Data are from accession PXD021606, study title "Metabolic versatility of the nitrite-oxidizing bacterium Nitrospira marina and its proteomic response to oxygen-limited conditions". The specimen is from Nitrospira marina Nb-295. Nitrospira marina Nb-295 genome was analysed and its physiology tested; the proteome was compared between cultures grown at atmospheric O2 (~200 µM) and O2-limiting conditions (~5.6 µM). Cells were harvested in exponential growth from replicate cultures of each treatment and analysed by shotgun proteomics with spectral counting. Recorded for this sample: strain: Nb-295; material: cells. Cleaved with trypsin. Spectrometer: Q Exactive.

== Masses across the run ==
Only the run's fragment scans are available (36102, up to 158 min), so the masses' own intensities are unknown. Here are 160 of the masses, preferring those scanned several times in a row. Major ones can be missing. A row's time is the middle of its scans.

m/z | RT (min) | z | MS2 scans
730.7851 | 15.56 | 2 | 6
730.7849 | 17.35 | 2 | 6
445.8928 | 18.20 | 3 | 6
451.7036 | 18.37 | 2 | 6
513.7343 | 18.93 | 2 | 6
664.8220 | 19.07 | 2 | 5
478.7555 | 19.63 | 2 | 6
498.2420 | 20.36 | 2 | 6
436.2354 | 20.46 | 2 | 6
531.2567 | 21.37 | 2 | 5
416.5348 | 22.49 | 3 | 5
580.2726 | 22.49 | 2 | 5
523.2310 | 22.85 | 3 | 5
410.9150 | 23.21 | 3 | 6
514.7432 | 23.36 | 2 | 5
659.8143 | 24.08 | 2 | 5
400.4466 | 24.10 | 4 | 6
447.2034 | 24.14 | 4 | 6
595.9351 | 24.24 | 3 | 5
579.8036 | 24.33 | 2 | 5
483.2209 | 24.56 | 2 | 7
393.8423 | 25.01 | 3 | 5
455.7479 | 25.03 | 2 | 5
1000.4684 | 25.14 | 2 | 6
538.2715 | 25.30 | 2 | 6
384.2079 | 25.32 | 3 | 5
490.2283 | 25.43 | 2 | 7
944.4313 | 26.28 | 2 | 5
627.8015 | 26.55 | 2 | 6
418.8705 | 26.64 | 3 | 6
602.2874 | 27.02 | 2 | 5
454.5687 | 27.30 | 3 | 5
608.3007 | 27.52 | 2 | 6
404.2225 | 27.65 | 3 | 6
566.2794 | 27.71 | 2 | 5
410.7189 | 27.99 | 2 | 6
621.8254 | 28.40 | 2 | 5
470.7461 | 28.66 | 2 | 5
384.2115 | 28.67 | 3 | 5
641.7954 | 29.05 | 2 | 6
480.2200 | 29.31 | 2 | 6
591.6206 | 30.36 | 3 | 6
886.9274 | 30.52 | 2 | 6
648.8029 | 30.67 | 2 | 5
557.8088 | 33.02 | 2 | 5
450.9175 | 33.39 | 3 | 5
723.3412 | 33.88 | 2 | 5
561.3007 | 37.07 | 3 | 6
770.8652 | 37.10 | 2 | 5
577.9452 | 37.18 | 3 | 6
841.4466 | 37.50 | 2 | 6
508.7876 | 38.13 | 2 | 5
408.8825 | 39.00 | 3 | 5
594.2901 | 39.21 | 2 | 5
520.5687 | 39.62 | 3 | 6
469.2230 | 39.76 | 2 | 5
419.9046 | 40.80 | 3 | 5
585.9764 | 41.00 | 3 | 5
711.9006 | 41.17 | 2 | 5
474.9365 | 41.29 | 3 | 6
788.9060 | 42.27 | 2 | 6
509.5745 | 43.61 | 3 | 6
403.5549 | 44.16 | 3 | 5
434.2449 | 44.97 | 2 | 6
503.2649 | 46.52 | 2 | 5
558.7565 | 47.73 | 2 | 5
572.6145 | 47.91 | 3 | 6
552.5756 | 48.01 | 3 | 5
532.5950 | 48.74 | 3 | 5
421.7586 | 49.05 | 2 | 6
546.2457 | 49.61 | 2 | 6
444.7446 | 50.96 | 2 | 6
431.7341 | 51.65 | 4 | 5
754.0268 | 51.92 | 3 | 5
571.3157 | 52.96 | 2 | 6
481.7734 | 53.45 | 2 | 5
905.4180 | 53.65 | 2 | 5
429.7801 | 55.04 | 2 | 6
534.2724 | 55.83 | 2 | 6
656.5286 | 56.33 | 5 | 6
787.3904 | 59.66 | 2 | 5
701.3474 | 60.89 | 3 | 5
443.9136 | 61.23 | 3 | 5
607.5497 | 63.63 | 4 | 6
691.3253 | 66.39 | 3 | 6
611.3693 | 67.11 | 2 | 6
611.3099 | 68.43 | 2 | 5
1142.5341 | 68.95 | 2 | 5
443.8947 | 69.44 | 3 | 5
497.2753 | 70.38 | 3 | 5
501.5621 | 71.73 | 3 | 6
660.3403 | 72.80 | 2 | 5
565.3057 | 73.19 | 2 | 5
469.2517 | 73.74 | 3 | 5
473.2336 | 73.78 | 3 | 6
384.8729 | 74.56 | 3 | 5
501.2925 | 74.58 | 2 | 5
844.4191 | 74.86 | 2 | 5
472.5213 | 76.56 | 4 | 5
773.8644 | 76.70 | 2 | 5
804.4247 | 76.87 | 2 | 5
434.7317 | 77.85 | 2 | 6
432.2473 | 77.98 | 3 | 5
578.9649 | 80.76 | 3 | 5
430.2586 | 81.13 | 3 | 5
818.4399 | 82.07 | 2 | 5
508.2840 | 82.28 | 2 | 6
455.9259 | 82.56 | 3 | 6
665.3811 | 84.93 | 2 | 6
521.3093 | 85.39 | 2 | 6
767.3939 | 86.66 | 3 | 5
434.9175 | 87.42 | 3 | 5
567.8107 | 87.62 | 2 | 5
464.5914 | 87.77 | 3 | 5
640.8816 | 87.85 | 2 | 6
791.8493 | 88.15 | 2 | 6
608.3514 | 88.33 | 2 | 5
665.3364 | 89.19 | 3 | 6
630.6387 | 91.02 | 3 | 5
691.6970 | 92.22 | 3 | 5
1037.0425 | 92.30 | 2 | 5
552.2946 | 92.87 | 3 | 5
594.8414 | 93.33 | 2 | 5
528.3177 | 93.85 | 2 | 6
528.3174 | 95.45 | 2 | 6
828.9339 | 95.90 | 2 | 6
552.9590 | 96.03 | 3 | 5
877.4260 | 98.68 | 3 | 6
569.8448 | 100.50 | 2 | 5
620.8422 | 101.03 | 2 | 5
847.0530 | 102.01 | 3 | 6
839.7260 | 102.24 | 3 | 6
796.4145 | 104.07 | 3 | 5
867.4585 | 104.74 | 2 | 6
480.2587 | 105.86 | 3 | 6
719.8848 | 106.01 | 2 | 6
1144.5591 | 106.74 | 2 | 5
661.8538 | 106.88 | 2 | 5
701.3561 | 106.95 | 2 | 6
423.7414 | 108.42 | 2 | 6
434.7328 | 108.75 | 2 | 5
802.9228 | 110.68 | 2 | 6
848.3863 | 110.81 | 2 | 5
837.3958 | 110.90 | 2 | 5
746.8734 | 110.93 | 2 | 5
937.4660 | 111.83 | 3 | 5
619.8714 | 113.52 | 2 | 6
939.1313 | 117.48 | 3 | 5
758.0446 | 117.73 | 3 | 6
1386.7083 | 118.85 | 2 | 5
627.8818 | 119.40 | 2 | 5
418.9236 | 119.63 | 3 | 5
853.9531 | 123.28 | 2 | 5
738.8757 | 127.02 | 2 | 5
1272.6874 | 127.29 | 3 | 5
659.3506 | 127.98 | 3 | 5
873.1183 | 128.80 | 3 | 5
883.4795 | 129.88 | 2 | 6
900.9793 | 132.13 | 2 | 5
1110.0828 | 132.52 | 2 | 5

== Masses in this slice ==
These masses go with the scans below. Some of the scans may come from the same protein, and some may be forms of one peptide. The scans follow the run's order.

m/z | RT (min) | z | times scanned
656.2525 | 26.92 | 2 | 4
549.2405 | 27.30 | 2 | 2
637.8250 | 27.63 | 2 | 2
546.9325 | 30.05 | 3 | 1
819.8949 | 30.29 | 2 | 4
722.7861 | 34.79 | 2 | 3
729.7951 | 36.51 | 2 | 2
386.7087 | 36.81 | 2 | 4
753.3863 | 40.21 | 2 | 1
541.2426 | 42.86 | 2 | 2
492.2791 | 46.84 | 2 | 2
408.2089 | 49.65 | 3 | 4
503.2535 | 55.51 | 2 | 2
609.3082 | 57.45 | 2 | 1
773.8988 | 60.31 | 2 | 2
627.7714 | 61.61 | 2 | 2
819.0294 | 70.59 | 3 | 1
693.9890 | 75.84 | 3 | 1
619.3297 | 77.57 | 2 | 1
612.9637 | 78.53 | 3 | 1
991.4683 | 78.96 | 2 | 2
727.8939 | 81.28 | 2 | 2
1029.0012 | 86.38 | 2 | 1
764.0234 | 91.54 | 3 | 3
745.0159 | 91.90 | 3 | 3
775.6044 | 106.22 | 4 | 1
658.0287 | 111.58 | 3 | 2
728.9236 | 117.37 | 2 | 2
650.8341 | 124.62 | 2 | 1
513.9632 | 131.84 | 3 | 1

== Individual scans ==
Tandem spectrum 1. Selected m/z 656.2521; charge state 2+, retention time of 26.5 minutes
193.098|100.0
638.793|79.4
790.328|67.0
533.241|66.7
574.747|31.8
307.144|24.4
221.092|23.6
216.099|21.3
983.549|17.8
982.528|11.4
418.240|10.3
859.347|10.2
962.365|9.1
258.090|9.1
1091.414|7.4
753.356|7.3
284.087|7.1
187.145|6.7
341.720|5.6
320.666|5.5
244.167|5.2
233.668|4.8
Fragment assignments: [(193.098, "a2"), (221.092, "b2"), (258.090, "PC(+57.02) internal"), (307.144, "y2"), (533.241, "y4"), (790.328, "y6"), (962.365, "y8"), (1091.414, "y9")]
Peptide matches:
1) GYEGDPC(+57.02)PEC(+57.02)K: 99%
Source protein: Vitamin B12-dependent ribonucleotide reductase (nrdJ, A0A0K2GCN6, Nitrospira moscoviensis)

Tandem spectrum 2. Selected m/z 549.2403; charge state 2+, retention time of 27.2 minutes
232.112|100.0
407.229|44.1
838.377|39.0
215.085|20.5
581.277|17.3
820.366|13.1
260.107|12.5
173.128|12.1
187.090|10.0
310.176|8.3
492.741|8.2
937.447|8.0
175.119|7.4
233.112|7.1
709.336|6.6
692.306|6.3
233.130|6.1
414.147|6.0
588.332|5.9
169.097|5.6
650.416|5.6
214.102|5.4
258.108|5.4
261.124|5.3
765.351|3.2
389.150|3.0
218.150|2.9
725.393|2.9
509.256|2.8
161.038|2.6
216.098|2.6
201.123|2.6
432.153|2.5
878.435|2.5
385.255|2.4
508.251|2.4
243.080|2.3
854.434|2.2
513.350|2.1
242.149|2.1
Fragment assignments: [(232.112, "a2"), (233.112, "a2 13C"), (233.130, "PY-CO internal"), (258.108, "EQ internal"), (260.107, "b2"), (261.124, "PY internal"), (310.176, "y2"), (389.150, "b3"), (407.229, "y3"), (414.147, "EQC(+71.04)-H2O internal"), (432.153, "EQC(+71.04) internal"), (581.277, "y4"), (692.306, "y5-NH3"), (709.336, "y5"), (820.366, "y6-H2O"), (838.377, "y6"), (937.447, "y7")]
Peptide matches:
1) C(+57.02)VEQC(+71.04)PYK: 90%
Source protein: Nitrite oxidoreductase beta subunit (nxrB, U6BKS5, Nitrospira marina)

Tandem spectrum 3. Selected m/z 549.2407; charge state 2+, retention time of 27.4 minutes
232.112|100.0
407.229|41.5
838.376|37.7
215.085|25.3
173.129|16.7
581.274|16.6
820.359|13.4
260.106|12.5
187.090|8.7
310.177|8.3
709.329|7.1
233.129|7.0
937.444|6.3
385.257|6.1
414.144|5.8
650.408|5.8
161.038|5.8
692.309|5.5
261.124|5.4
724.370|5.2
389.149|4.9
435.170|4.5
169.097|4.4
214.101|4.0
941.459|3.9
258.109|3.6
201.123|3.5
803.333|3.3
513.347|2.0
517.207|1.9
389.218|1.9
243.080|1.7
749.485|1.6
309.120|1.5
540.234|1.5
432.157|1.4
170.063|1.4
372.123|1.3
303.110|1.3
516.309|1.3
Same precursor as scan 2 and at about the same time. The peaks in common include that scan's b2, b3, y2, y3, y4, y5, y6 and y7.
Fragment assignments: [(232.112, "a2"), (233.129, "PY-CO internal"), (258.109, "EQ internal"), (260.106, "b2"), (261.124, "PY internal"), (303.110, "QC(+71.04) internal"), (310.177, "y2"), (389.149, "b3"), (389.218, "y3-H2O"), (407.229, "y3"), (414.144, "EQC(+71.04)-H2O internal"), (432.157, "EQC(+71.04) internal"), (435.170, "C(+71.04)PY internal"), (517.207, "b4"), (540.234, "precursor-H2O(2+)"), (581.274, "y4"), (692.309, "y5-NH3"), (709.329, "y5"), (820.359, "y6-H2O"), (838.376, "y6"), (937.444, "y7")]
Peptide matches:
1) C(+57.02)VEQC(+71.04)PYK: 90%
Source protein: Nitrite oxidoreductase beta subunit (nxrB, U6BKS5, Nitrospira marina)

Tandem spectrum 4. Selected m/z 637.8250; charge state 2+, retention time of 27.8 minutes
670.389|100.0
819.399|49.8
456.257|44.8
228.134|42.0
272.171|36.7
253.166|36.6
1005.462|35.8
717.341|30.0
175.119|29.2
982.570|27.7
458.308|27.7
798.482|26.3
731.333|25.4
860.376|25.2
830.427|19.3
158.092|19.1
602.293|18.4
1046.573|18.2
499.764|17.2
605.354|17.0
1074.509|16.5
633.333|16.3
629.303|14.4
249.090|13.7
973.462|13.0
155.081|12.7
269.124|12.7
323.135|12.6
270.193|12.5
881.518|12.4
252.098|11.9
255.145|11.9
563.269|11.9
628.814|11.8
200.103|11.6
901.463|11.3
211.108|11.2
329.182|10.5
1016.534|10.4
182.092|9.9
Fragment assignments: none made
Peptide matches: unassigned

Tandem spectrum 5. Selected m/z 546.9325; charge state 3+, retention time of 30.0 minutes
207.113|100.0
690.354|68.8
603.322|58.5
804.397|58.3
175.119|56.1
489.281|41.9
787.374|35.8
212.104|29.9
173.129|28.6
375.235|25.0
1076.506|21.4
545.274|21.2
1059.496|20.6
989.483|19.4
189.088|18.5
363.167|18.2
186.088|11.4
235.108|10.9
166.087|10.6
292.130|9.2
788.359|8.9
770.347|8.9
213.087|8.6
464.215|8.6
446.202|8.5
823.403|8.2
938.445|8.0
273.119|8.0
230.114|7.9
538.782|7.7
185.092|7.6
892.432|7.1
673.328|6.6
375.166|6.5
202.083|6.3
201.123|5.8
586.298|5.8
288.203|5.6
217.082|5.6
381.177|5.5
Fragment assignments: [(173.129, "TV-CO internal"), (186.088, "GQ internal"), (201.123, "TV internal"), (202.083, "NS internal"), (207.113, "a2"), (212.104, "QT-H2O internal"), (230.114, "QT internal"), (235.108, "b2"), (273.119, "SGQ internal"), (288.203, "y2"), (292.130, "YQ internal"), (363.167, "b3"), (375.235, "y3"), (446.202, "b4-H2O"), (464.215, "b4"), (489.281, "y4"), (545.274, "b5-H2O"), (586.298, "y5-NH3"), (603.322, "y5"), (673.328, "y6-NH3"), (690.354, "y6"), (787.374, "y7-NH3"), (804.397, "y7"), (989.483, "y9"), (1076.506, "y10")]
Peptide matches:
1) AYQTVSGQNSNNSVR(+14.02): 70%
Source protein: Vitamin B12-dependent ribonucleotide reductase (nrdJ, A0A0K2GCN6, Nitrospira moscoviensis), if the peptide is right

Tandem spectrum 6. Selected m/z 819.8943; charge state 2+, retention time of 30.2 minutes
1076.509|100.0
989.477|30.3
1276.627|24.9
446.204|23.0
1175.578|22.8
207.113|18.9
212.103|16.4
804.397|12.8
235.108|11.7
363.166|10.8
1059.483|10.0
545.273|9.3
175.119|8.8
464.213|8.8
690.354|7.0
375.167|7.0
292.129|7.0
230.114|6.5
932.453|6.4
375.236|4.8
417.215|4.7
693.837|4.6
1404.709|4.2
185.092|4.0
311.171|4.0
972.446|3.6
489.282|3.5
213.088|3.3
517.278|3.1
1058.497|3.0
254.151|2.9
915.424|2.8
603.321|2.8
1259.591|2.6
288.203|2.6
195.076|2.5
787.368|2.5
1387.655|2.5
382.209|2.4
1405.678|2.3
Fragment assignments: [(207.113, "a2"), (212.103, "QT-H2O internal"), (230.114, "QT internal"), (235.108, "b2"), (288.203, "y2"), (292.129, "YQ internal"), (363.166, "b3"), (375.236, "y3"), (446.204, "b4-H2O"), (464.213, "b4"), (489.282, "y4"), (545.273, "b5-H2O"), (603.321, "y5"), (690.354, "y6"), (693.837, "y13-H2O(2+)"), (787.368, "y7-NH3"), (804.397, "y7"), (915.424, "y8-NH3"), (932.453, "y8"), (972.446, "y9-NH3"), (989.477, "y9"), (1058.497, "y10-H2O"), (1059.483, "y10-NH3"), (1076.509, "y10"), (1175.578, "y11"), (1259.591, "y12-NH3"), (1276.627, "y12"), (1387.655, "y13-NH3")]
Peptide matches:
1) AYQTVSGQNSNNSVR(+14.02): 50%
Source protein: Vitamin B12-dependent ribonucleotide reductase (nrdJ, A0A0K2GCN6, Nitrospira moscoviensis), if the peptide is right

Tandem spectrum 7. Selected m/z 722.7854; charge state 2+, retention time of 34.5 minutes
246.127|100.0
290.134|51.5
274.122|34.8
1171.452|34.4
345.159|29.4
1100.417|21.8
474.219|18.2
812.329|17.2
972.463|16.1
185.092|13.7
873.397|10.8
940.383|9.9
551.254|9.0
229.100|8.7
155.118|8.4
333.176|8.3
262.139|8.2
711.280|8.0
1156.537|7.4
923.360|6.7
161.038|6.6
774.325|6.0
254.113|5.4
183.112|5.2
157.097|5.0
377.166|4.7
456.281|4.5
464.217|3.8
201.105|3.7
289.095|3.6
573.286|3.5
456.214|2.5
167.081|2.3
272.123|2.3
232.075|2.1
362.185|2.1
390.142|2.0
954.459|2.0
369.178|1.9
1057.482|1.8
Fragment assignments: [(232.075, "AC(+57.02) internal"), (246.127, "a2"), (262.139, "y2"), (274.122, "b2"), (289.095, "C(+57.02)Q internal"), (333.176, "y3"), (345.159, "b3"), (390.142, "C(+57.02)QT internal"), (464.217, "y4"), (551.254, "y5"), (711.280, "y6"), (812.329, "y7"), (923.360, "y8-NH3"), (940.383, "y8"), (1100.417, "y9"), (1171.452, "y10")]
Peptide matches:
1) C(+57.02)LAC(+57.02)QTC(+57.02)SMADK: 99%
Source protein: Nitrite oxidoreductase beta subunit (nxrB, U6BKS5, Nitrospira marina)

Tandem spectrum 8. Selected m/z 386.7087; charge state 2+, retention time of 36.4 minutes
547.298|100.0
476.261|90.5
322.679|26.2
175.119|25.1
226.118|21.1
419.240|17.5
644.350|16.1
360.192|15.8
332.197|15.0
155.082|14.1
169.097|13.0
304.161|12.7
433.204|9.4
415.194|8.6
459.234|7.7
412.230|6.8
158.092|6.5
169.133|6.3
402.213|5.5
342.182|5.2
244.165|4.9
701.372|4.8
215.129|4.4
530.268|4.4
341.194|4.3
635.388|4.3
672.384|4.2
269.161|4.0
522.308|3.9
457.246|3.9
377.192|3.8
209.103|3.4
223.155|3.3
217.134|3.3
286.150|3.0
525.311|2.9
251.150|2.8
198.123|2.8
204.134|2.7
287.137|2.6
Fragment assignments: [(155.082, "GP internal"), (158.092, "y1-NH3"), (169.097, "PA internal"), (175.119, "y1"), (198.123, "a3"), (226.118, "b3"), (322.679, "y6(2+)"), (402.213, "y3-NH3"), (419.240, "y3"), (459.234, "y4-NH3"), (476.261, "y4"), (530.268, "y5-NH3"), (547.298, "y5"), (644.350, "y6"), (701.372, "y7")]
Peptide matches:
1) AGPAGPFR: 99%
Source protein: Putative Quinol-cytochrome c reductase, cytochrome b subunit (NITMOv2_0735, A0A0K2G872, Nitrospira moscoviensis)

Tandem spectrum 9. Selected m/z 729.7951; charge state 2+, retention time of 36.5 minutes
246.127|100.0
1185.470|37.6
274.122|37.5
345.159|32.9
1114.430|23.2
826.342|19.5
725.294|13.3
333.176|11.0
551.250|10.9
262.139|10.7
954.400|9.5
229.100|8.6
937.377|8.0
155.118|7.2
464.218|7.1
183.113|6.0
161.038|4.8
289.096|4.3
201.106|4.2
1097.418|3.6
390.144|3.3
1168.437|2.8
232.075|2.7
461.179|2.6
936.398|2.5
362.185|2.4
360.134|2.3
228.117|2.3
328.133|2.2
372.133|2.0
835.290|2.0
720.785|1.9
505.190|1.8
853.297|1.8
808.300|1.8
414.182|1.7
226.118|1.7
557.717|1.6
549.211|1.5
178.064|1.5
Compared with scan 7, this peptide measures about 14.02 Da heavier. The peaks in common include that scan's b2, b3, y2, y3, y4 and y5. Shifted by that mass: scan 7's y6 to 725.294, y7 to 826.342, y8 to 954.400, y9 to 1114.430, y10 to 1185.470.
Fragment assignments: [(232.075, "AC(+57.02) internal"), (246.127, "a2"), (262.139, "y2"), (274.122, "b2"), (289.096, "C(+57.02)Q internal"), (333.176, "y3"), (345.159, "b3"), (360.134, "AC(+57.02)Q internal"), (372.133, "C(+57.02)QT-H2O internal"), (390.144, "C(+57.02)QT internal"), (461.179, "AC(+57.02)QT internal"), (464.218, "y4"), (505.190, "b4"), (549.211, "y9-NH3(2+)"), (551.250, "y5"), (557.717, "y9(2+)"), (720.785, "precursor-H2O(2+)"), (725.294, "y6"), (826.342, "y7"), (936.398, "y8-H2O"), (937.377, "y8-NH3"), (954.400, "y8"), (1114.430, "y9"), (1168.437, "y10-NH3"), (1185.470, "y10")]
Peptide matches:
1) C(+57.02)LAC(+57.02)QTC(+71.04)SMADK: 90%
Source protein: Nitrite oxidoreductase beta subunit (nxrB, U6BKS5, Nitrospira marina)

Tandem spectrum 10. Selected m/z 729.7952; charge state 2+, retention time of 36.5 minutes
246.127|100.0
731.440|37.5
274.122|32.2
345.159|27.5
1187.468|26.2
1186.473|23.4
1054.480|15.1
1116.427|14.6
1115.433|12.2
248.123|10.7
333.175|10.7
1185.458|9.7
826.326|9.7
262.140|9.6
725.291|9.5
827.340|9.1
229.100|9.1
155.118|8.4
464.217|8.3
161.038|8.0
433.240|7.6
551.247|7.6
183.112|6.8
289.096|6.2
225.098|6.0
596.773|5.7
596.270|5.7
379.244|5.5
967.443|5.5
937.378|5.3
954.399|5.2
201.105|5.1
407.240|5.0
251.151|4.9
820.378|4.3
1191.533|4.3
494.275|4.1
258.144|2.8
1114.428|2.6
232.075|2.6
Same precursor as scan 9 and at about the same time. The peaks in common include that scan's y2, y3, y4, y5, y6, y8, y9 and y10.
Fragment assignments: [(232.075, "AC(+57.02) internal"), (246.127, "a2"), (262.140, "y2"), (274.122, "b2"), (289.096, "C(+57.02)Q internal"), (333.175, "y3"), (345.159, "b3"), (464.217, "y4"), (551.247, "y5"), (725.291, "y6"), (937.378, "y8-NH3"), (954.399, "y8"), (1114.428, "y9"), (1185.458, "y10")]
Peptide matches:
1) C(+57.02)LAC(+57.02)QTC(+71.04)SMADK: 90%
Source protein: Nitrite oxidoreductase beta subunit (nxrB, U6BKS5, Nitrospira marina)

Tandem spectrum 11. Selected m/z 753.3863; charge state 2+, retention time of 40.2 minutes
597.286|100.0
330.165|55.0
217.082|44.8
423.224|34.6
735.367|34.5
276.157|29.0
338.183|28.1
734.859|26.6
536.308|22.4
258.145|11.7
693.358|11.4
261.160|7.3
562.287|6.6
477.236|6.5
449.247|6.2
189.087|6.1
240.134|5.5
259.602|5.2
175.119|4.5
Fragment assignments: none made
Peptide matches: not identified

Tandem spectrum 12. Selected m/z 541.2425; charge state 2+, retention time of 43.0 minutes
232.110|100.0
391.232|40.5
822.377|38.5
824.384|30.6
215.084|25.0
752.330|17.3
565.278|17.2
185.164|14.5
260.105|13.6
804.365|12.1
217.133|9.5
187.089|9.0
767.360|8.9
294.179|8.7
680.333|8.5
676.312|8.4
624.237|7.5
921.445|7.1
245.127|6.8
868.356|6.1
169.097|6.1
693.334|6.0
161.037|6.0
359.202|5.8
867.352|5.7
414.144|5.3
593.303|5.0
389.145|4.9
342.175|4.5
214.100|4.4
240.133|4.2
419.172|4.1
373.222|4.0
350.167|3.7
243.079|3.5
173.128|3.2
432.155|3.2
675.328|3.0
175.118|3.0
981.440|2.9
Fragment assignments: [(217.133, "PF-CO internal"), (232.110, "a2"), (245.127, "PF internal"), (260.105, "b2"), (294.179, "y2"), (373.222, "y3-H2O"), (389.145, "b3"), (391.232, "y3"), (414.144, "EQC(+71.04)-H2O internal"), (419.172, "C(+71.04)PF internal"), (432.155, "EQC(+71.04) internal"), (565.278, "y4"), (676.312, "y5-NH3"), (693.334, "y5"), (804.365, "y6-H2O"), (822.377, "y6"), (921.445, "y7")]
Peptide matches:
1) C(+57.02)VEQC(+71.04)PFK: 90%
Source protein: a variant or close relative of Nitrite oxidoreductase beta subunit (nxrB, U6BKS5, Nitrospira marina)

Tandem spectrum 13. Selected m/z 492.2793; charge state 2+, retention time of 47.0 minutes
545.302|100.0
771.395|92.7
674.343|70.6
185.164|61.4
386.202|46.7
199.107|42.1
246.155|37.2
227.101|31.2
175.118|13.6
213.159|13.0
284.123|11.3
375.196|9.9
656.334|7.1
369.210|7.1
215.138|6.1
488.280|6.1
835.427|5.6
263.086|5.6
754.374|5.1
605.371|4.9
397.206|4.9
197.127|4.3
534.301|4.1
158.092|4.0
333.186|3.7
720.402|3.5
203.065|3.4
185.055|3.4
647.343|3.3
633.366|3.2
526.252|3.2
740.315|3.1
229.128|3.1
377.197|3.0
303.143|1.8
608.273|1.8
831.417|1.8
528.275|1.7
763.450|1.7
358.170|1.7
Fragment assignments: [(185.164, "a2"), (197.127, "VP internal"), (199.107, "PE-CO internal"), (213.159, "b2"), (227.101, "PE internal"), (229.128, "y2-NH3"), (246.155, "y2"), (284.123, "PEG internal"), (358.170, "y3-NH3"), (375.196, "y3"), (377.197, "y7-H2O(2+)"), (386.202, "y7(2+)"), (397.206, "PEGI internal"), (488.280, "y4"), (528.275, "y5-NH3"), (545.302, "y5"), (656.334, "y6-H2O"), (674.343, "y6"), (754.374, "y7-NH3"), (771.395, "y7")]
Peptide matches:
1) LVPEGIEGR(+14.02): 45%
2) LVPEGIE(+14.02)GR: 25%
These differ only in where the modification sits.
Source protein: Inosine-5'-monophosphate dehydrogenase (guaB, A0A0K2G9X3, Nitrospira moscoviensis), if the peptide is right

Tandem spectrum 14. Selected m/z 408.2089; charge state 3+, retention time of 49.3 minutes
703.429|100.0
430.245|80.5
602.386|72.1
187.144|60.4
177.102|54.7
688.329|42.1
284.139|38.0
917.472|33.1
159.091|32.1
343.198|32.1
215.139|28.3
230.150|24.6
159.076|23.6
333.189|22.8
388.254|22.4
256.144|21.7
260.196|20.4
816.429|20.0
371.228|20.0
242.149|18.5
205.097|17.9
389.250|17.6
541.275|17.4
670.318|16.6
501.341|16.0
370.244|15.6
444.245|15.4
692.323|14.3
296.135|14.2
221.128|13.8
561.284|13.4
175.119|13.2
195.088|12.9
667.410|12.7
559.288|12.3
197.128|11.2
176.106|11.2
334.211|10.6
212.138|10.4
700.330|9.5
Fragment assignments: [(159.076, "b2"), (159.091, "immonium W"), (333.189, "y2"), (430.245, "y3"), (541.275, "y4-H2O"), (559.288, "y4"), (561.284, "y9(2+)"), (670.318, "y5-H2O"), (688.329, "y5"), (816.429, "y6"), (917.472, "y7")]
Peptide matches:
1) TGFTKEEPWK: 99%
Source protein: Nitrite oxidoreductase beta subunit (nxrB, U6BKS5, Nitrospira marina)

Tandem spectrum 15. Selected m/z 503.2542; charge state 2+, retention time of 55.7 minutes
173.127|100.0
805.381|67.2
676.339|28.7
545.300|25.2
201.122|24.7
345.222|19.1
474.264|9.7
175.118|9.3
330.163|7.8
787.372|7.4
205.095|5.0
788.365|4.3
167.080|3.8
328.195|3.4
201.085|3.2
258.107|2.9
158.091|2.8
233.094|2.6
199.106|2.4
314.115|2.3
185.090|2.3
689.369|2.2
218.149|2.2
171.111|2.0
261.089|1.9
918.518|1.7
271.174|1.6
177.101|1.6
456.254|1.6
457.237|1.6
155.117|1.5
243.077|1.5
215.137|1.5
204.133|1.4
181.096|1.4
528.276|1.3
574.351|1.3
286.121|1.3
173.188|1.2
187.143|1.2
Fragment assignments: [(158.091, "y1-NH3"), (171.111, "GL internal"), (173.127, "a2"), (175.118, "y1"), (201.085, "AE internal"), (201.122, "b2"), (233.094, "EM-CO internal"), (243.077, "EM-H2O internal"), (258.107, "AEG internal"), (261.089, "EM internal"), (271.174, "y2-NH3"), (328.195, "y3-NH3"), (330.163, "b3"), (345.222, "y3"), (456.254, "y4-H2O"), (457.237, "y4-NH3"), (474.264, "y4"), (528.276, "y5-NH3"), (545.300, "y5"), (676.339, "y6"), (787.372, "y7-H2O"), (805.381, "y7")]
Peptide matches:
1) SIEMAEGLR: 99%
Source protein: Uncharacterized protein (NITMOv2_3620, A0A0K2GHC3, Nitrospira moscoviensis)

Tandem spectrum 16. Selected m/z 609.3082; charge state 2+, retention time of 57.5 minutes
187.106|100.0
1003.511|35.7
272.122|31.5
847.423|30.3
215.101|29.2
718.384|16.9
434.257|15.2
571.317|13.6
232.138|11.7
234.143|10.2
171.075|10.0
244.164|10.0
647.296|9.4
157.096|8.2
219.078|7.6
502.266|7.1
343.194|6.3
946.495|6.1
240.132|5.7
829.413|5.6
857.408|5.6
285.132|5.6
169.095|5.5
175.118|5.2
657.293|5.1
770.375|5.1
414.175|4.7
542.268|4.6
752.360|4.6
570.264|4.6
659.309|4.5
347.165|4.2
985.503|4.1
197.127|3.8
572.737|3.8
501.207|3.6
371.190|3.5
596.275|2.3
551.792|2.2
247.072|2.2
Fragment assignments: [(157.096, "VG internal"), (187.106, "a2"), (215.101, "b2"), (234.143, "y2"), (272.122, "b3"), (285.132, "FH internal"), (343.194, "a4"), (371.190, "b4"), (414.175, "EFH internal"), (434.257, "y4"), (501.207, "EFHS internal"), (502.266, "y9(2+)"), (551.792, "y10(2+)"), (571.317, "y5"), (647.296, "b6"), (718.384, "y6"), (829.413, "y7-H2O"), (847.423, "y7"), (946.495, "y8"), (985.503, "y9-H2O"), (1003.511, "y9")]
Peptide matches:
1) DVGVEFHSLSK: 90%
Source protein: Aminotransferase (dapL, A0A0K2G7A0, Nitrospira moscoviensis)

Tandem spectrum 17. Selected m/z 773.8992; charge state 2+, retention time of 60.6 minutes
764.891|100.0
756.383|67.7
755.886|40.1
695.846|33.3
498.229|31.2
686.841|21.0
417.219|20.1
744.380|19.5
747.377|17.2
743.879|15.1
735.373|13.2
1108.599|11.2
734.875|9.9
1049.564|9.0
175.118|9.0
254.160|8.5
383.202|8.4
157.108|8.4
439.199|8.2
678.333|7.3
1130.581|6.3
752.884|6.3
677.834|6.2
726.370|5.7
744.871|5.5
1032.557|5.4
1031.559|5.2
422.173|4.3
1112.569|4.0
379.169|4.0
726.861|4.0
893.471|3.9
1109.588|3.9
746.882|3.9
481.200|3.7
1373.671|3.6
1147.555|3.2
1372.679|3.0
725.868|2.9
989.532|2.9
Fragment assignments: [(157.108, "y1-H2O"), (175.118, "y1"), (254.160, "b2"), (383.202, "b3"), (417.219, "y3"), (481.200, "b4-NH3"), (498.229, "b4"), (677.834, "b12-H2O(2+)"), (678.333, "b12-NH3(2+)"), (686.841, "b12(2+)"), (695.846, "y12(2+)"), (764.891, "precursor-H2O(2+)"), (1031.559, "y9-H2O"), (1032.557, "y9-H2O 13C"), (1049.564, "y9"), (1112.569, "b10-H2O"), (1130.581, "b10"), (1372.679, "b12"), (1373.671, "y12-NH3")]
Peptide matches:
1) RPEDGIVLIDQNR + a sodium ion in place of a proton (+21.982 Da) (site open): 90%
Source protein: Nitrite oxidoreductase beta subunit (nxrB, U6BKS5, Nitrospira marina)

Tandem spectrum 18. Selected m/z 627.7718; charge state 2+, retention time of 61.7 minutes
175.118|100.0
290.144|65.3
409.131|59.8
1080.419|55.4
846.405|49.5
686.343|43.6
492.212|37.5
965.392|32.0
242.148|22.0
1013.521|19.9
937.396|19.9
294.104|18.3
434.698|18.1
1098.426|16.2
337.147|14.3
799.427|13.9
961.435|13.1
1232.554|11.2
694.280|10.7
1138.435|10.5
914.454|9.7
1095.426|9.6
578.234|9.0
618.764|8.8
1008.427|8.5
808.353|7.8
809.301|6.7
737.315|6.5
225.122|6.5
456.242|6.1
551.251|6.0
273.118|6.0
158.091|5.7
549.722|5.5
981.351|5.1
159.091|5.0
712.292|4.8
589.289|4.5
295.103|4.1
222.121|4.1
Fragment assignments: [(158.091, "y1-NH3"), (159.091, "immonium W"), (175.118, "y1"), (273.118, "y2-NH3"), (290.144, "y2"), (294.104, "b3"), (409.131, "b4"), (549.722, "y9(2+)"), (578.234, "y10(2+)"), (618.764, "precursor-H2O(2+)"), (846.405, "y7"), (937.396, "a9"), (961.435, "y8"), (965.392, "b9"), (1080.419, "b10"), (1138.435, "y10-NH3")]
Peptide matches:
1) VGDDGLWAEDR, carrying a sodium ion in place of a proton (+21.982 Da) at an undetermined site: 90%
Source protein: a variant or close relative of Nitrite oxidoreductase beta subunit (nxrB, U6BKS5, Nitrospira marina)

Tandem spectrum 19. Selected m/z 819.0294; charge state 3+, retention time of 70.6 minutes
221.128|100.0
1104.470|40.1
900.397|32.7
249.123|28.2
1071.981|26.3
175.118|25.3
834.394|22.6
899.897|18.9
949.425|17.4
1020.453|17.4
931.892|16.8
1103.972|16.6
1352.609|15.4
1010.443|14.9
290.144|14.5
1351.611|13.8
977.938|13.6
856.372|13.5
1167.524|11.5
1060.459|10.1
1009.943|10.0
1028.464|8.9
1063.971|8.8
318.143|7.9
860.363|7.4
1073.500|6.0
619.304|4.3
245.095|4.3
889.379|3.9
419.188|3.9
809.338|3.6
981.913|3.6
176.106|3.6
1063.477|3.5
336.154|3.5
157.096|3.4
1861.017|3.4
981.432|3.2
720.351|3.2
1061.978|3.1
Fragment assignments: [(157.096, "GV internal"), (175.118, "y1"), (221.128, "a2"), (245.095, "PM(+15.99) internal"), (249.123, "b2"), (318.143, "b3-H2O"), (336.154, "b3"), (419.188, "y3"), (619.304, "y5"), (720.351, "y6"), (899.897, "y17-CH4SO(2+)"), (900.397, "y17-CH4SO(2+) 13C"), (931.892, "y17(2+)"), (949.425, "y18-CH4SO(2+)"), (977.938, "y19-CH4SO(2+)"), (981.432, "y18(2+)"), (1009.943, "y19(2+)"), (1010.443, "y19(2+) 13C"), (1028.464, "y20-CH4SO(2+)"), (1060.459, "y20(2+)"), (1071.981, "y21-CH4SO(2+)"), (1103.972, "y21(2+)"), (1104.470, "y21(2+) 13C")]
Peptide matches:
1) TFSTGVNGTPM(+15.99)PSFADSTTVDER with a sodium ion in place of a proton (+21.982 Da) (unlocalised): 40%
Source protein: Putative Nitrite oxidoreductase, cytochrome c containing membrane subunit (NITMOv2_3640, A0A0K2GHE3, Nitrospira moscoviensis), if the peptide is right

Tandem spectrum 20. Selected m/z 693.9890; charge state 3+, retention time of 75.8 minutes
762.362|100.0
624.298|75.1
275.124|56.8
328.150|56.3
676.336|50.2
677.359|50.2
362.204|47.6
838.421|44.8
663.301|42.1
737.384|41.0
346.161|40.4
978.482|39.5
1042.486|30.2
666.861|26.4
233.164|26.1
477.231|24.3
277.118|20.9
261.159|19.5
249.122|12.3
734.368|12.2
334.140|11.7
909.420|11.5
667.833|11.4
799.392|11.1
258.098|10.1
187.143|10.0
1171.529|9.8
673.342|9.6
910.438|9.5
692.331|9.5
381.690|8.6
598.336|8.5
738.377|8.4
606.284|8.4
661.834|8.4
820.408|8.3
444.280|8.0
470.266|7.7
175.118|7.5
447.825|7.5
Fragment assignments: [(233.164, "IF-CO internal"), (249.122, "FE-CO internal"), (261.159, "IF internal"), (275.124, "b2"), (277.118, "FE internal"), (328.150, "b3-H2O"), (334.140, "FEG internal"), (346.161, "b3"), (362.204, "y4"), (381.690, "b7(2+)"), (477.231, "y5"), (606.284, "b5"), (624.298, "y6"), (663.301, "b6"), (734.368, "a7"), (737.384, "y7"), (762.362, "b7"), (820.408, "y8-H2O"), (838.421, "y8"), (978.482, "y10-CH4SO"), (1042.486, "y10"), (1171.529, "y11")]
Peptide matches:
1) HHAPYGVFEGM(+15.99)TIFDSGAK: 99%
Source protein: a variant or close relative of Nitrite oxidoreductase beta subunit (nxrB, U6BKS5, Nitrospira marina)

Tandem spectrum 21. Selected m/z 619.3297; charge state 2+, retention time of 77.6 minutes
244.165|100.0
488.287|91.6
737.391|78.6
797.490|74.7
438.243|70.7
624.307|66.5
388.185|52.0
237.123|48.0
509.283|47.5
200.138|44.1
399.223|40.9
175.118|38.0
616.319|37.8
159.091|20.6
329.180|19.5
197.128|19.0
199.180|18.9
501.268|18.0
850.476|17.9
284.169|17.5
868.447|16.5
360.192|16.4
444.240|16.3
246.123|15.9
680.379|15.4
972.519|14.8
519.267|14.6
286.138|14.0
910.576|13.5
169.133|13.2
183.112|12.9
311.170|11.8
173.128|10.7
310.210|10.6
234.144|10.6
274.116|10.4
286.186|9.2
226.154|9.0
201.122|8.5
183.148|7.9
Fragment assignments: [(284.169, "y2"), (360.192, "a3"), (388.185, "b3"), (438.243, "y4"), (501.268, "b4"), (509.283, "y5"), (624.307, "y6"), (737.391, "y7"), (850.476, "y8")]
Peptide matches:
1) (-17.03)-QYIIIDAPGHK: 99%
Source protein: sulfate adenylyltransferase (NSPZN2_10893, A0ABM8QM90, Nitrospira defluvii)

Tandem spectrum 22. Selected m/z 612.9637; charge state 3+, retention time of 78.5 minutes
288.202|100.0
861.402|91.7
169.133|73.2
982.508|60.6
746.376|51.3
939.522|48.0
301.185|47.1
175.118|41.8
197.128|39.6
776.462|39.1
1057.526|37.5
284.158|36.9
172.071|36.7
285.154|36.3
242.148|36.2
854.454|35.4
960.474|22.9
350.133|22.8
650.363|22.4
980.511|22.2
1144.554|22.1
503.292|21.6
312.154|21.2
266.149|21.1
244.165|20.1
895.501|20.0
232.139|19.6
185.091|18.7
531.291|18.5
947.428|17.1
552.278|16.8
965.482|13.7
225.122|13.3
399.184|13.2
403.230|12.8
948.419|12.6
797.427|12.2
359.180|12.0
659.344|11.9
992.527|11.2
Fragment assignments: [(175.118, "y1"), (266.149, "y4(2+)"), (288.202, "y2"), (350.133, "b3"), (403.230, "y3"), (531.291, "y4"), (659.344, "y5"), (1144.554, "y10")]
Peptide matches:
1) EGYFPVAPTDTQQDIR: 99%
Source protein: Glutamine synthetase (glnA, A0A0K2G9R8, Nitrospira moscoviensis)

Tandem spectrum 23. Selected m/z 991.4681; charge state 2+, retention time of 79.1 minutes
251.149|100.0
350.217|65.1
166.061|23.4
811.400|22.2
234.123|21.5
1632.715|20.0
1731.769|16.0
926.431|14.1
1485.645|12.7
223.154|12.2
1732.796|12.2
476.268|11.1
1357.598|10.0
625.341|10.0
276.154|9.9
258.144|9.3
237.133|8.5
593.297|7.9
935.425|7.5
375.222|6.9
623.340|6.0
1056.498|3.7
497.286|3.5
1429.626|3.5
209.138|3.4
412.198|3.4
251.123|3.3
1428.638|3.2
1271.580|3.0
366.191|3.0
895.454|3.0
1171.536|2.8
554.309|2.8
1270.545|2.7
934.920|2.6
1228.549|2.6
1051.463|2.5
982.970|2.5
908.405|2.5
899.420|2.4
Fragment assignments: [(209.138, "HV-CO internal"), (223.154, "a2"), (237.133, "HV internal"), (251.149, "b2"), (258.144, "y2-H2O"), (276.154, "y2"), (350.217, "b3"), (375.222, "y3"), (926.431, "b9-NH3"), (934.920, "y17(2+)"), (1632.715, "y15")]
Peptide matches:
1) IHVIGASNEQNGMFSVEK and a sodium ion in place of a proton (+21.982 Da), position not fixed by the fragments: 40%
Source protein: Plastocyanin-like domain-containing protein (NITMOv2_3660, A0A0K2GHG0, Nitrospira moscoviensis), if the peptide is right

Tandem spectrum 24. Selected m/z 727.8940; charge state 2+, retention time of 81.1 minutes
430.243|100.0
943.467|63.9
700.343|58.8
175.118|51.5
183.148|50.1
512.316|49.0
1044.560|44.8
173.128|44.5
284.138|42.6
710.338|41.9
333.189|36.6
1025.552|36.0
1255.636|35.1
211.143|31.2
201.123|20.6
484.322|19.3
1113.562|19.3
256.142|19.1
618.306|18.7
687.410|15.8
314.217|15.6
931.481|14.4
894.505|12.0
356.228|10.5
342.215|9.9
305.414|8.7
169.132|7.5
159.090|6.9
Fragment assignments: [(159.090, "immonium W"), (314.217, "a4"), (333.189, "y2"), (342.215, "b4"), (430.243, "y3"), (484.322, "a6"), (512.316, "b6"), (618.306, "y5"), (894.505, "b10"), (943.467, "y8"), (1025.552, "b11"), (1113.562, "y10")]
Peptide matches:
1) KGGVGLPVEGMPWK: 90%
Source protein: Cytochrome c domain-containing protein (NIDE0903, D8PBQ8, Nitrospira defluvii)

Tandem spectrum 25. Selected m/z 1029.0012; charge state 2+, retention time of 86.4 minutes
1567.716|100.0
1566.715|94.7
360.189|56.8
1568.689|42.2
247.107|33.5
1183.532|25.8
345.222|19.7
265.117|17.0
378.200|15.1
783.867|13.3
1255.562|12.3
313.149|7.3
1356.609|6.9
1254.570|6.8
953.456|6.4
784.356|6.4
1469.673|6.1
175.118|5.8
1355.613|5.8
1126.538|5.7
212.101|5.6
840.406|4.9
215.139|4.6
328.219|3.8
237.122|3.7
Fragment assignments: [(175.118, "y1"), (212.101, "PN internal"), (215.139, "TI internal"), (237.122, "a2"), (247.107, "b2-H2O"), (265.117, "b2"), (313.149, "PNT internal"), (328.219, "TIL internal"), (345.222, "y3"), (360.189, "b3-H2O"), (378.200, "b3"), (783.867, "y14(2+)"), (840.406, "y15(2+)"), (1183.532, "y10"), (1254.570, "b11"), (1355.613, "b12"), (1356.609, "b12 13C"), (1469.673, "y13"), (1566.715, "y14"), (1567.716, "y14 13C")]
Peptide matches:
1) YTILPNTAGC(+57.02)YTVED(+14.02)AVR: 50%
2) YTILPNTAGC(+57.02)YTVE(+14.02)DAVR: 35%
These differ only in where the modification sits.
Source protein: Thiazole synthase (thiG, A0A0K2GH65, Nitrospira moscoviensis)

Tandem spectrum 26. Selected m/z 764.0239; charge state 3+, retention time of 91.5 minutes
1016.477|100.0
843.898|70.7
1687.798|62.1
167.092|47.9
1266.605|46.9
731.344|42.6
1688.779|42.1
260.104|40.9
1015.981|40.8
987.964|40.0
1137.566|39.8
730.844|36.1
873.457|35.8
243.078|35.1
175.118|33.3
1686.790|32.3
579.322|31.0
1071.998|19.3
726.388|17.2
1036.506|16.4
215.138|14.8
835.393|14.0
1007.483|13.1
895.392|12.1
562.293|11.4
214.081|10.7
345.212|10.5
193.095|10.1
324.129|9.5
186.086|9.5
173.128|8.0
Fragment assignments: [(175.118, "y1"), (186.086, "QG internal"), (243.078, "b2-NH3"), (260.104, "b2"), (324.129, "EH(+57.02) internal"), (562.293, "y4-NH3"), (579.322, "y4"), (726.388, "y5"), (730.844, "y10(2+)"), (731.344, "y10(2+) 13C"), (843.898, "y12(2+)"), (873.457, "y6"), (1015.981, "y16(2+)"), (1036.506, "y7"), (1137.566, "y8"), (1266.605, "y9"), (1686.790, "y12"), (1687.798, "y12 13C")]
Peptide matches:
1) MQGSSLPEH(+57.02)ETYFFYLQR: 75%
Source protein: Nitrite oxidoreductase beta subunit (nxrB, U6BKS5, Nitrospira marina), if the peptide is right

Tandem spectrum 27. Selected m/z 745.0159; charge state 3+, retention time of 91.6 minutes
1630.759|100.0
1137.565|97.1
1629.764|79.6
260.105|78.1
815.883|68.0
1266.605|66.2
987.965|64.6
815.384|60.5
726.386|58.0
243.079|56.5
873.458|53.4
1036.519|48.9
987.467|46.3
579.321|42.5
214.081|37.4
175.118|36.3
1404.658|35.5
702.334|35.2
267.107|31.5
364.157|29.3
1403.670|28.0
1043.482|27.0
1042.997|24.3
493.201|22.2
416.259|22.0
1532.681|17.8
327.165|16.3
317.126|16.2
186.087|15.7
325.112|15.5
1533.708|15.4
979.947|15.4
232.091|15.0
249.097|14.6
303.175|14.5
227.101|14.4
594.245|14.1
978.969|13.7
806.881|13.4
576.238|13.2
Fragment assignments: [(175.118, "y1"), (186.087, "QG internal"), (214.081, "GSS-H2O internal"), (227.101, "PE internal"), (232.091, "GSS internal"), (243.079, "b2-NH3"), (249.097, "EH-H2O internal"), (260.105, "b2"), (267.107, "EH internal"), (303.175, "y2"), (317.126, "b3"), (364.157, "PEH internal"), (416.259, "y3"), (493.201, "PEHE internal"), (579.321, "y4"), (594.245, "PEHET internal"), (702.334, "y10(2+)"), (726.386, "y5"), (815.384, "y12(2+)"), (815.883, "y12(2+) 13C"), (873.458, "y6"), (987.467, "y16(2+)"), (987.965, "y16(2+) 13C"), (1036.519, "y7"), (1137.565, "y8"), (1266.605, "y9"), (1403.670, "y10"), (1629.764, "y12"), (1630.759, "y12 13C")]
Peptide matches:
1) MQGSSLPEHETYFFYLQR: 99%
Source protein: Nitrite oxidoreductase beta subunit (nxrB, U6BKS5, Nitrospira marina)

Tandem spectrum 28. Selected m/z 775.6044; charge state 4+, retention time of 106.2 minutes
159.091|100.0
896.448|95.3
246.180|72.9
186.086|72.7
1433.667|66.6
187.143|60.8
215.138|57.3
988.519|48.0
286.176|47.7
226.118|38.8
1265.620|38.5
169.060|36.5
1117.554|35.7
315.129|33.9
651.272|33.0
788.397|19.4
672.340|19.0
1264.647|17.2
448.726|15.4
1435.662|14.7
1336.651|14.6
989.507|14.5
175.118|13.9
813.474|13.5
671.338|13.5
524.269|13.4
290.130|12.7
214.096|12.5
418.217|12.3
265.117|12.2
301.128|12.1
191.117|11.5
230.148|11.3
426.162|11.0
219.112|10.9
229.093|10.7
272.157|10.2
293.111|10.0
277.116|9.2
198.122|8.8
Fragment assignments: [(159.091, "immonium W"), (169.060, "b2-NH3"), (186.086, "b2"), (198.122, "PQ-CO internal"), (226.118, "PQ internal"), (229.093, "NN internal"), (230.148, "TK internal"), (246.180, "y2"), (265.117, "EY-CO internal"), (293.111, "EY internal"), (301.128, "WN internal"), (315.129, "b3"), (426.162, "FYD internal"), (448.726, "y7(2+)"), (524.269, "y4"), (651.272, "PQFYD internal"), (671.338, "y5"), (896.448, "y7"), (1433.667, "y12")]
Peptide matches:
1) GQEYMWWNNVETKPYGGYPQFYDVK: 90%
Source protein: Nitrite oxidoreductase beta subunit (nxrB, U6BKS5, Nitrospira marina)

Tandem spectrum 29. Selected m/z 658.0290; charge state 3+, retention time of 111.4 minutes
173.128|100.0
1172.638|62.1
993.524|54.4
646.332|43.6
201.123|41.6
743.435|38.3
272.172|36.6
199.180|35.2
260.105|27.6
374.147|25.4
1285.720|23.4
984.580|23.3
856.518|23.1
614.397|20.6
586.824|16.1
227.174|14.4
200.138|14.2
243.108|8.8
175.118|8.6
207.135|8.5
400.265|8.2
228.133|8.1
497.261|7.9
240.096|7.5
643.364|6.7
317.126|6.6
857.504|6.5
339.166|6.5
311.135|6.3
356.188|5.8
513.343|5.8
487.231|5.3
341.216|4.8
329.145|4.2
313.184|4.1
Fragment assignments: none made
Peptide matches: no confident match

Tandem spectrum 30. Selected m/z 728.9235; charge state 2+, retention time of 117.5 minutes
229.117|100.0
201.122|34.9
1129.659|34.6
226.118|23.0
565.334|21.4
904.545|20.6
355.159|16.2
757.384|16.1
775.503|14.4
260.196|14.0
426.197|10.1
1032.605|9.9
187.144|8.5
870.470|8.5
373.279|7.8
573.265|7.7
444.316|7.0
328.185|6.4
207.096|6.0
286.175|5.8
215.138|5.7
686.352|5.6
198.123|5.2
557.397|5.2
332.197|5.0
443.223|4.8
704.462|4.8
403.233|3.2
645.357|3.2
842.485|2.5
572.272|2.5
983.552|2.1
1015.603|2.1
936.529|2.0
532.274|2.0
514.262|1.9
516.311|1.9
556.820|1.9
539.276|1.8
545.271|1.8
Fragment assignments: [(198.123, "PQ-CO internal"), (201.122, "a2"), (226.118, "PQ internal"), (229.117, "b2"), (260.196, "y2"), (328.185, "b3"), (332.197, "AFL internal"), (355.159, "PQE internal"), (373.279, "y3"), (403.233, "AFLA internal"), (426.197, "PQEA internal"), (444.316, "y4"), (556.820, "y10-NH3(2+)"), (557.397, "y5"), (565.334, "y10(2+)"), (573.265, "PQEAF internal"), (686.352, "PQEAFL internal"), (704.462, "y6"), (775.503, "y7"), (904.545, "y8"), (1032.605, "y9"), (1129.659, "y10")]
Peptide matches:
1) VEVPQEAFLAILK: 99%
Source protein: Elongation factor 4 (lepA, A0A0K2GGF0, Nitrospira moscoviensis)

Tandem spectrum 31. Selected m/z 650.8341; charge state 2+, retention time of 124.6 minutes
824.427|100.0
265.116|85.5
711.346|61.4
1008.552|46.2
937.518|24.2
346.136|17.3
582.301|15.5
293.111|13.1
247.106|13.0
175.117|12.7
Fragment assignments: [(175.117, "y1"), (265.116, "a2"), (293.111, "b2"), (346.136, "b3-H2O"), (582.301, "y4"), (711.346, "y5"), (824.427, "y6"), (937.518, "y7"), (1008.552, "y8")]
Peptide matches:
1) EYALLEYLMR: 99%
Source protein: DNA-binding response regulator in two-component regulatory system with CusS (cusR, A0A0K2G6T7, Nitrospira moscoviensis)

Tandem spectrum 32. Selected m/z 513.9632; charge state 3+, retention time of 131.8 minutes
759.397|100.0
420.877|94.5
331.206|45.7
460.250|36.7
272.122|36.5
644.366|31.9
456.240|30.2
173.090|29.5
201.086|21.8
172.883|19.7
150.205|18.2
Fragment assignments: [(173.090, "a2"), (201.086, "b2"), (272.122, "b3"), (331.206, "y3"), (456.240, "b5"), (460.250, "y4")]
Peptide matches:
1) AEAALLLIDAVEGVR: 90%
Source protein: sulfate adenylyltransferase (NSPZN2_10893, A0ABM8QM90, Nitrospira defluvii)

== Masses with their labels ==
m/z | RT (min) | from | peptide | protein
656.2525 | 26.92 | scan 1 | GYEGDPC(+57.02)PEC(+57.02)K | nrdJ
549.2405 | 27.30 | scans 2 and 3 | C(+57.02)VEQC(+71.04)PYK | nxrB
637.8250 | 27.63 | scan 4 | unknown | -
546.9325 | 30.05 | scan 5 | AYQTVSGQNSNNSVR(+14.02) (uncertain) | nrdJ, if the peptide is right
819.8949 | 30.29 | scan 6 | AYQTVSGQNSNNSVR(+14.02) (uncertain) | nrdJ, if the peptide is right
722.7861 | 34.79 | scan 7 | C(+57.02)LAC(+57.02)QTC(+57.02)SMADK | nxrB
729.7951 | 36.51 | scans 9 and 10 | C(+57.02)LAC(+57.02)QTC(+71.04)SMADK | nxrB
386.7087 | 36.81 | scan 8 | AGPAGPFR | Putative Quinol-cytochrome c reductase, cytochrome b subunit (A0A0K2G872)
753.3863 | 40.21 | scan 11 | unknown | -
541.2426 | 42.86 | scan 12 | C(+57.02)VEQC(+71.04)PFK | a variant or close relative of nxrB
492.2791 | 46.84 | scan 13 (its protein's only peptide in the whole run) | LVPEGIEGR(+14.02) (only a guess) | guaB, if the peptide is right (rests on one peptide)
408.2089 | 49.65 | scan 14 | TGFTKEEPWK | nxrB
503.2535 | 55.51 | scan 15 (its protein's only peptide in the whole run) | SIEMAEGLR | Uncharacterized protein (A0A0K2GHC3) (rests on one peptide)
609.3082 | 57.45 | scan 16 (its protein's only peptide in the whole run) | DVGVEFHSLSK | dapL (rests on one peptide)
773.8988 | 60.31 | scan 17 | RPEDGIVLIDQNR with a sodium ion in place of a proton (+21.982 Da) (unlocalised) | nxrB
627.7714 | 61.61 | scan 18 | VGDDGLWAEDR with a sodium ion in place of a proton (+21.982 Da) (unlocalised) | a variant or close relative of nxrB
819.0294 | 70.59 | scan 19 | TFSTGVNGTPM(+15.99)PSFADSTTVDER with a sodium ion in place of a proton (+21.982 Da) (unlocalised) (only a guess) | Putative Nitrite oxidoreductase, cytochrome c containing membrane subunit (A0A0K2GHE3), if the peptide is right
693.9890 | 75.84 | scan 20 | HHAPYGVFEGM(+15.99)TIFDSGAK | a variant or close relative of nxrB
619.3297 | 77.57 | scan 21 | (-17.03)-QYIIIDAPGHK | sulfate adenylyltransferase (A0ABM8QM90)
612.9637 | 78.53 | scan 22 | EGYFPVAPTDTQQDIR | glnA
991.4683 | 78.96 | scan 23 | IHVIGASNEQNGMFSVEK + a sodium ion in place of a proton (+21.982 Da) (site open) (only a guess) | Plastocyanin-like domain-containing protein (A0A0K2GHG0), if the peptide is right
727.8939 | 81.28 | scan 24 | KGGVGLPVEGMPWK | Cytochrome c domain-containing protein (D8PBQ8)
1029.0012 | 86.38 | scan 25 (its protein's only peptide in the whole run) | YTILPNTAGC(+57.02)YTVED(+14.02)AVR (site uncertain) | thiG (rests on one peptide)
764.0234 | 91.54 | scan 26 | MQGSSLPEH(+57.02)ETYFFYLQR (uncertain) | nxrB, if the peptide is right
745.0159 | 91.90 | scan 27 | MQGSSLPEHETYFFYLQR | nxrB
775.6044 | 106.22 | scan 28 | GQEYMWWNNVETKPYGGYPQFYDVK | nxrB
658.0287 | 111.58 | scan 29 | unknown | -
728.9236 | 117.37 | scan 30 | VEVPQEAFLAILK | lepA
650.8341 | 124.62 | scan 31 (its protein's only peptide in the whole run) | EYALLEYLMR | cusR (rests on one peptide)
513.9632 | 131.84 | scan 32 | AEAALLLIDAVEGVR | sulfate adenylyltransferase (A0ABM8QM90)

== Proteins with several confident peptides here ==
- Scans 2, 3, 7, 9, 10, 12, 14, 17, 18, 20, 27 and 28: 9 peptides of Nitrite oxidoreductase beta subunit (nxrB, U6BKS5, Nitrospira marina) or of its close relatives. Scan 26 may belong here too.
- Scans 21 and 32: 2 peptides of sulfate adenylyltransferase (NSPZN2_10893, A0ABM8QM90, Nitrospira defluvii). These scans cover residues 90-100 and 113-127 of its 615 residues.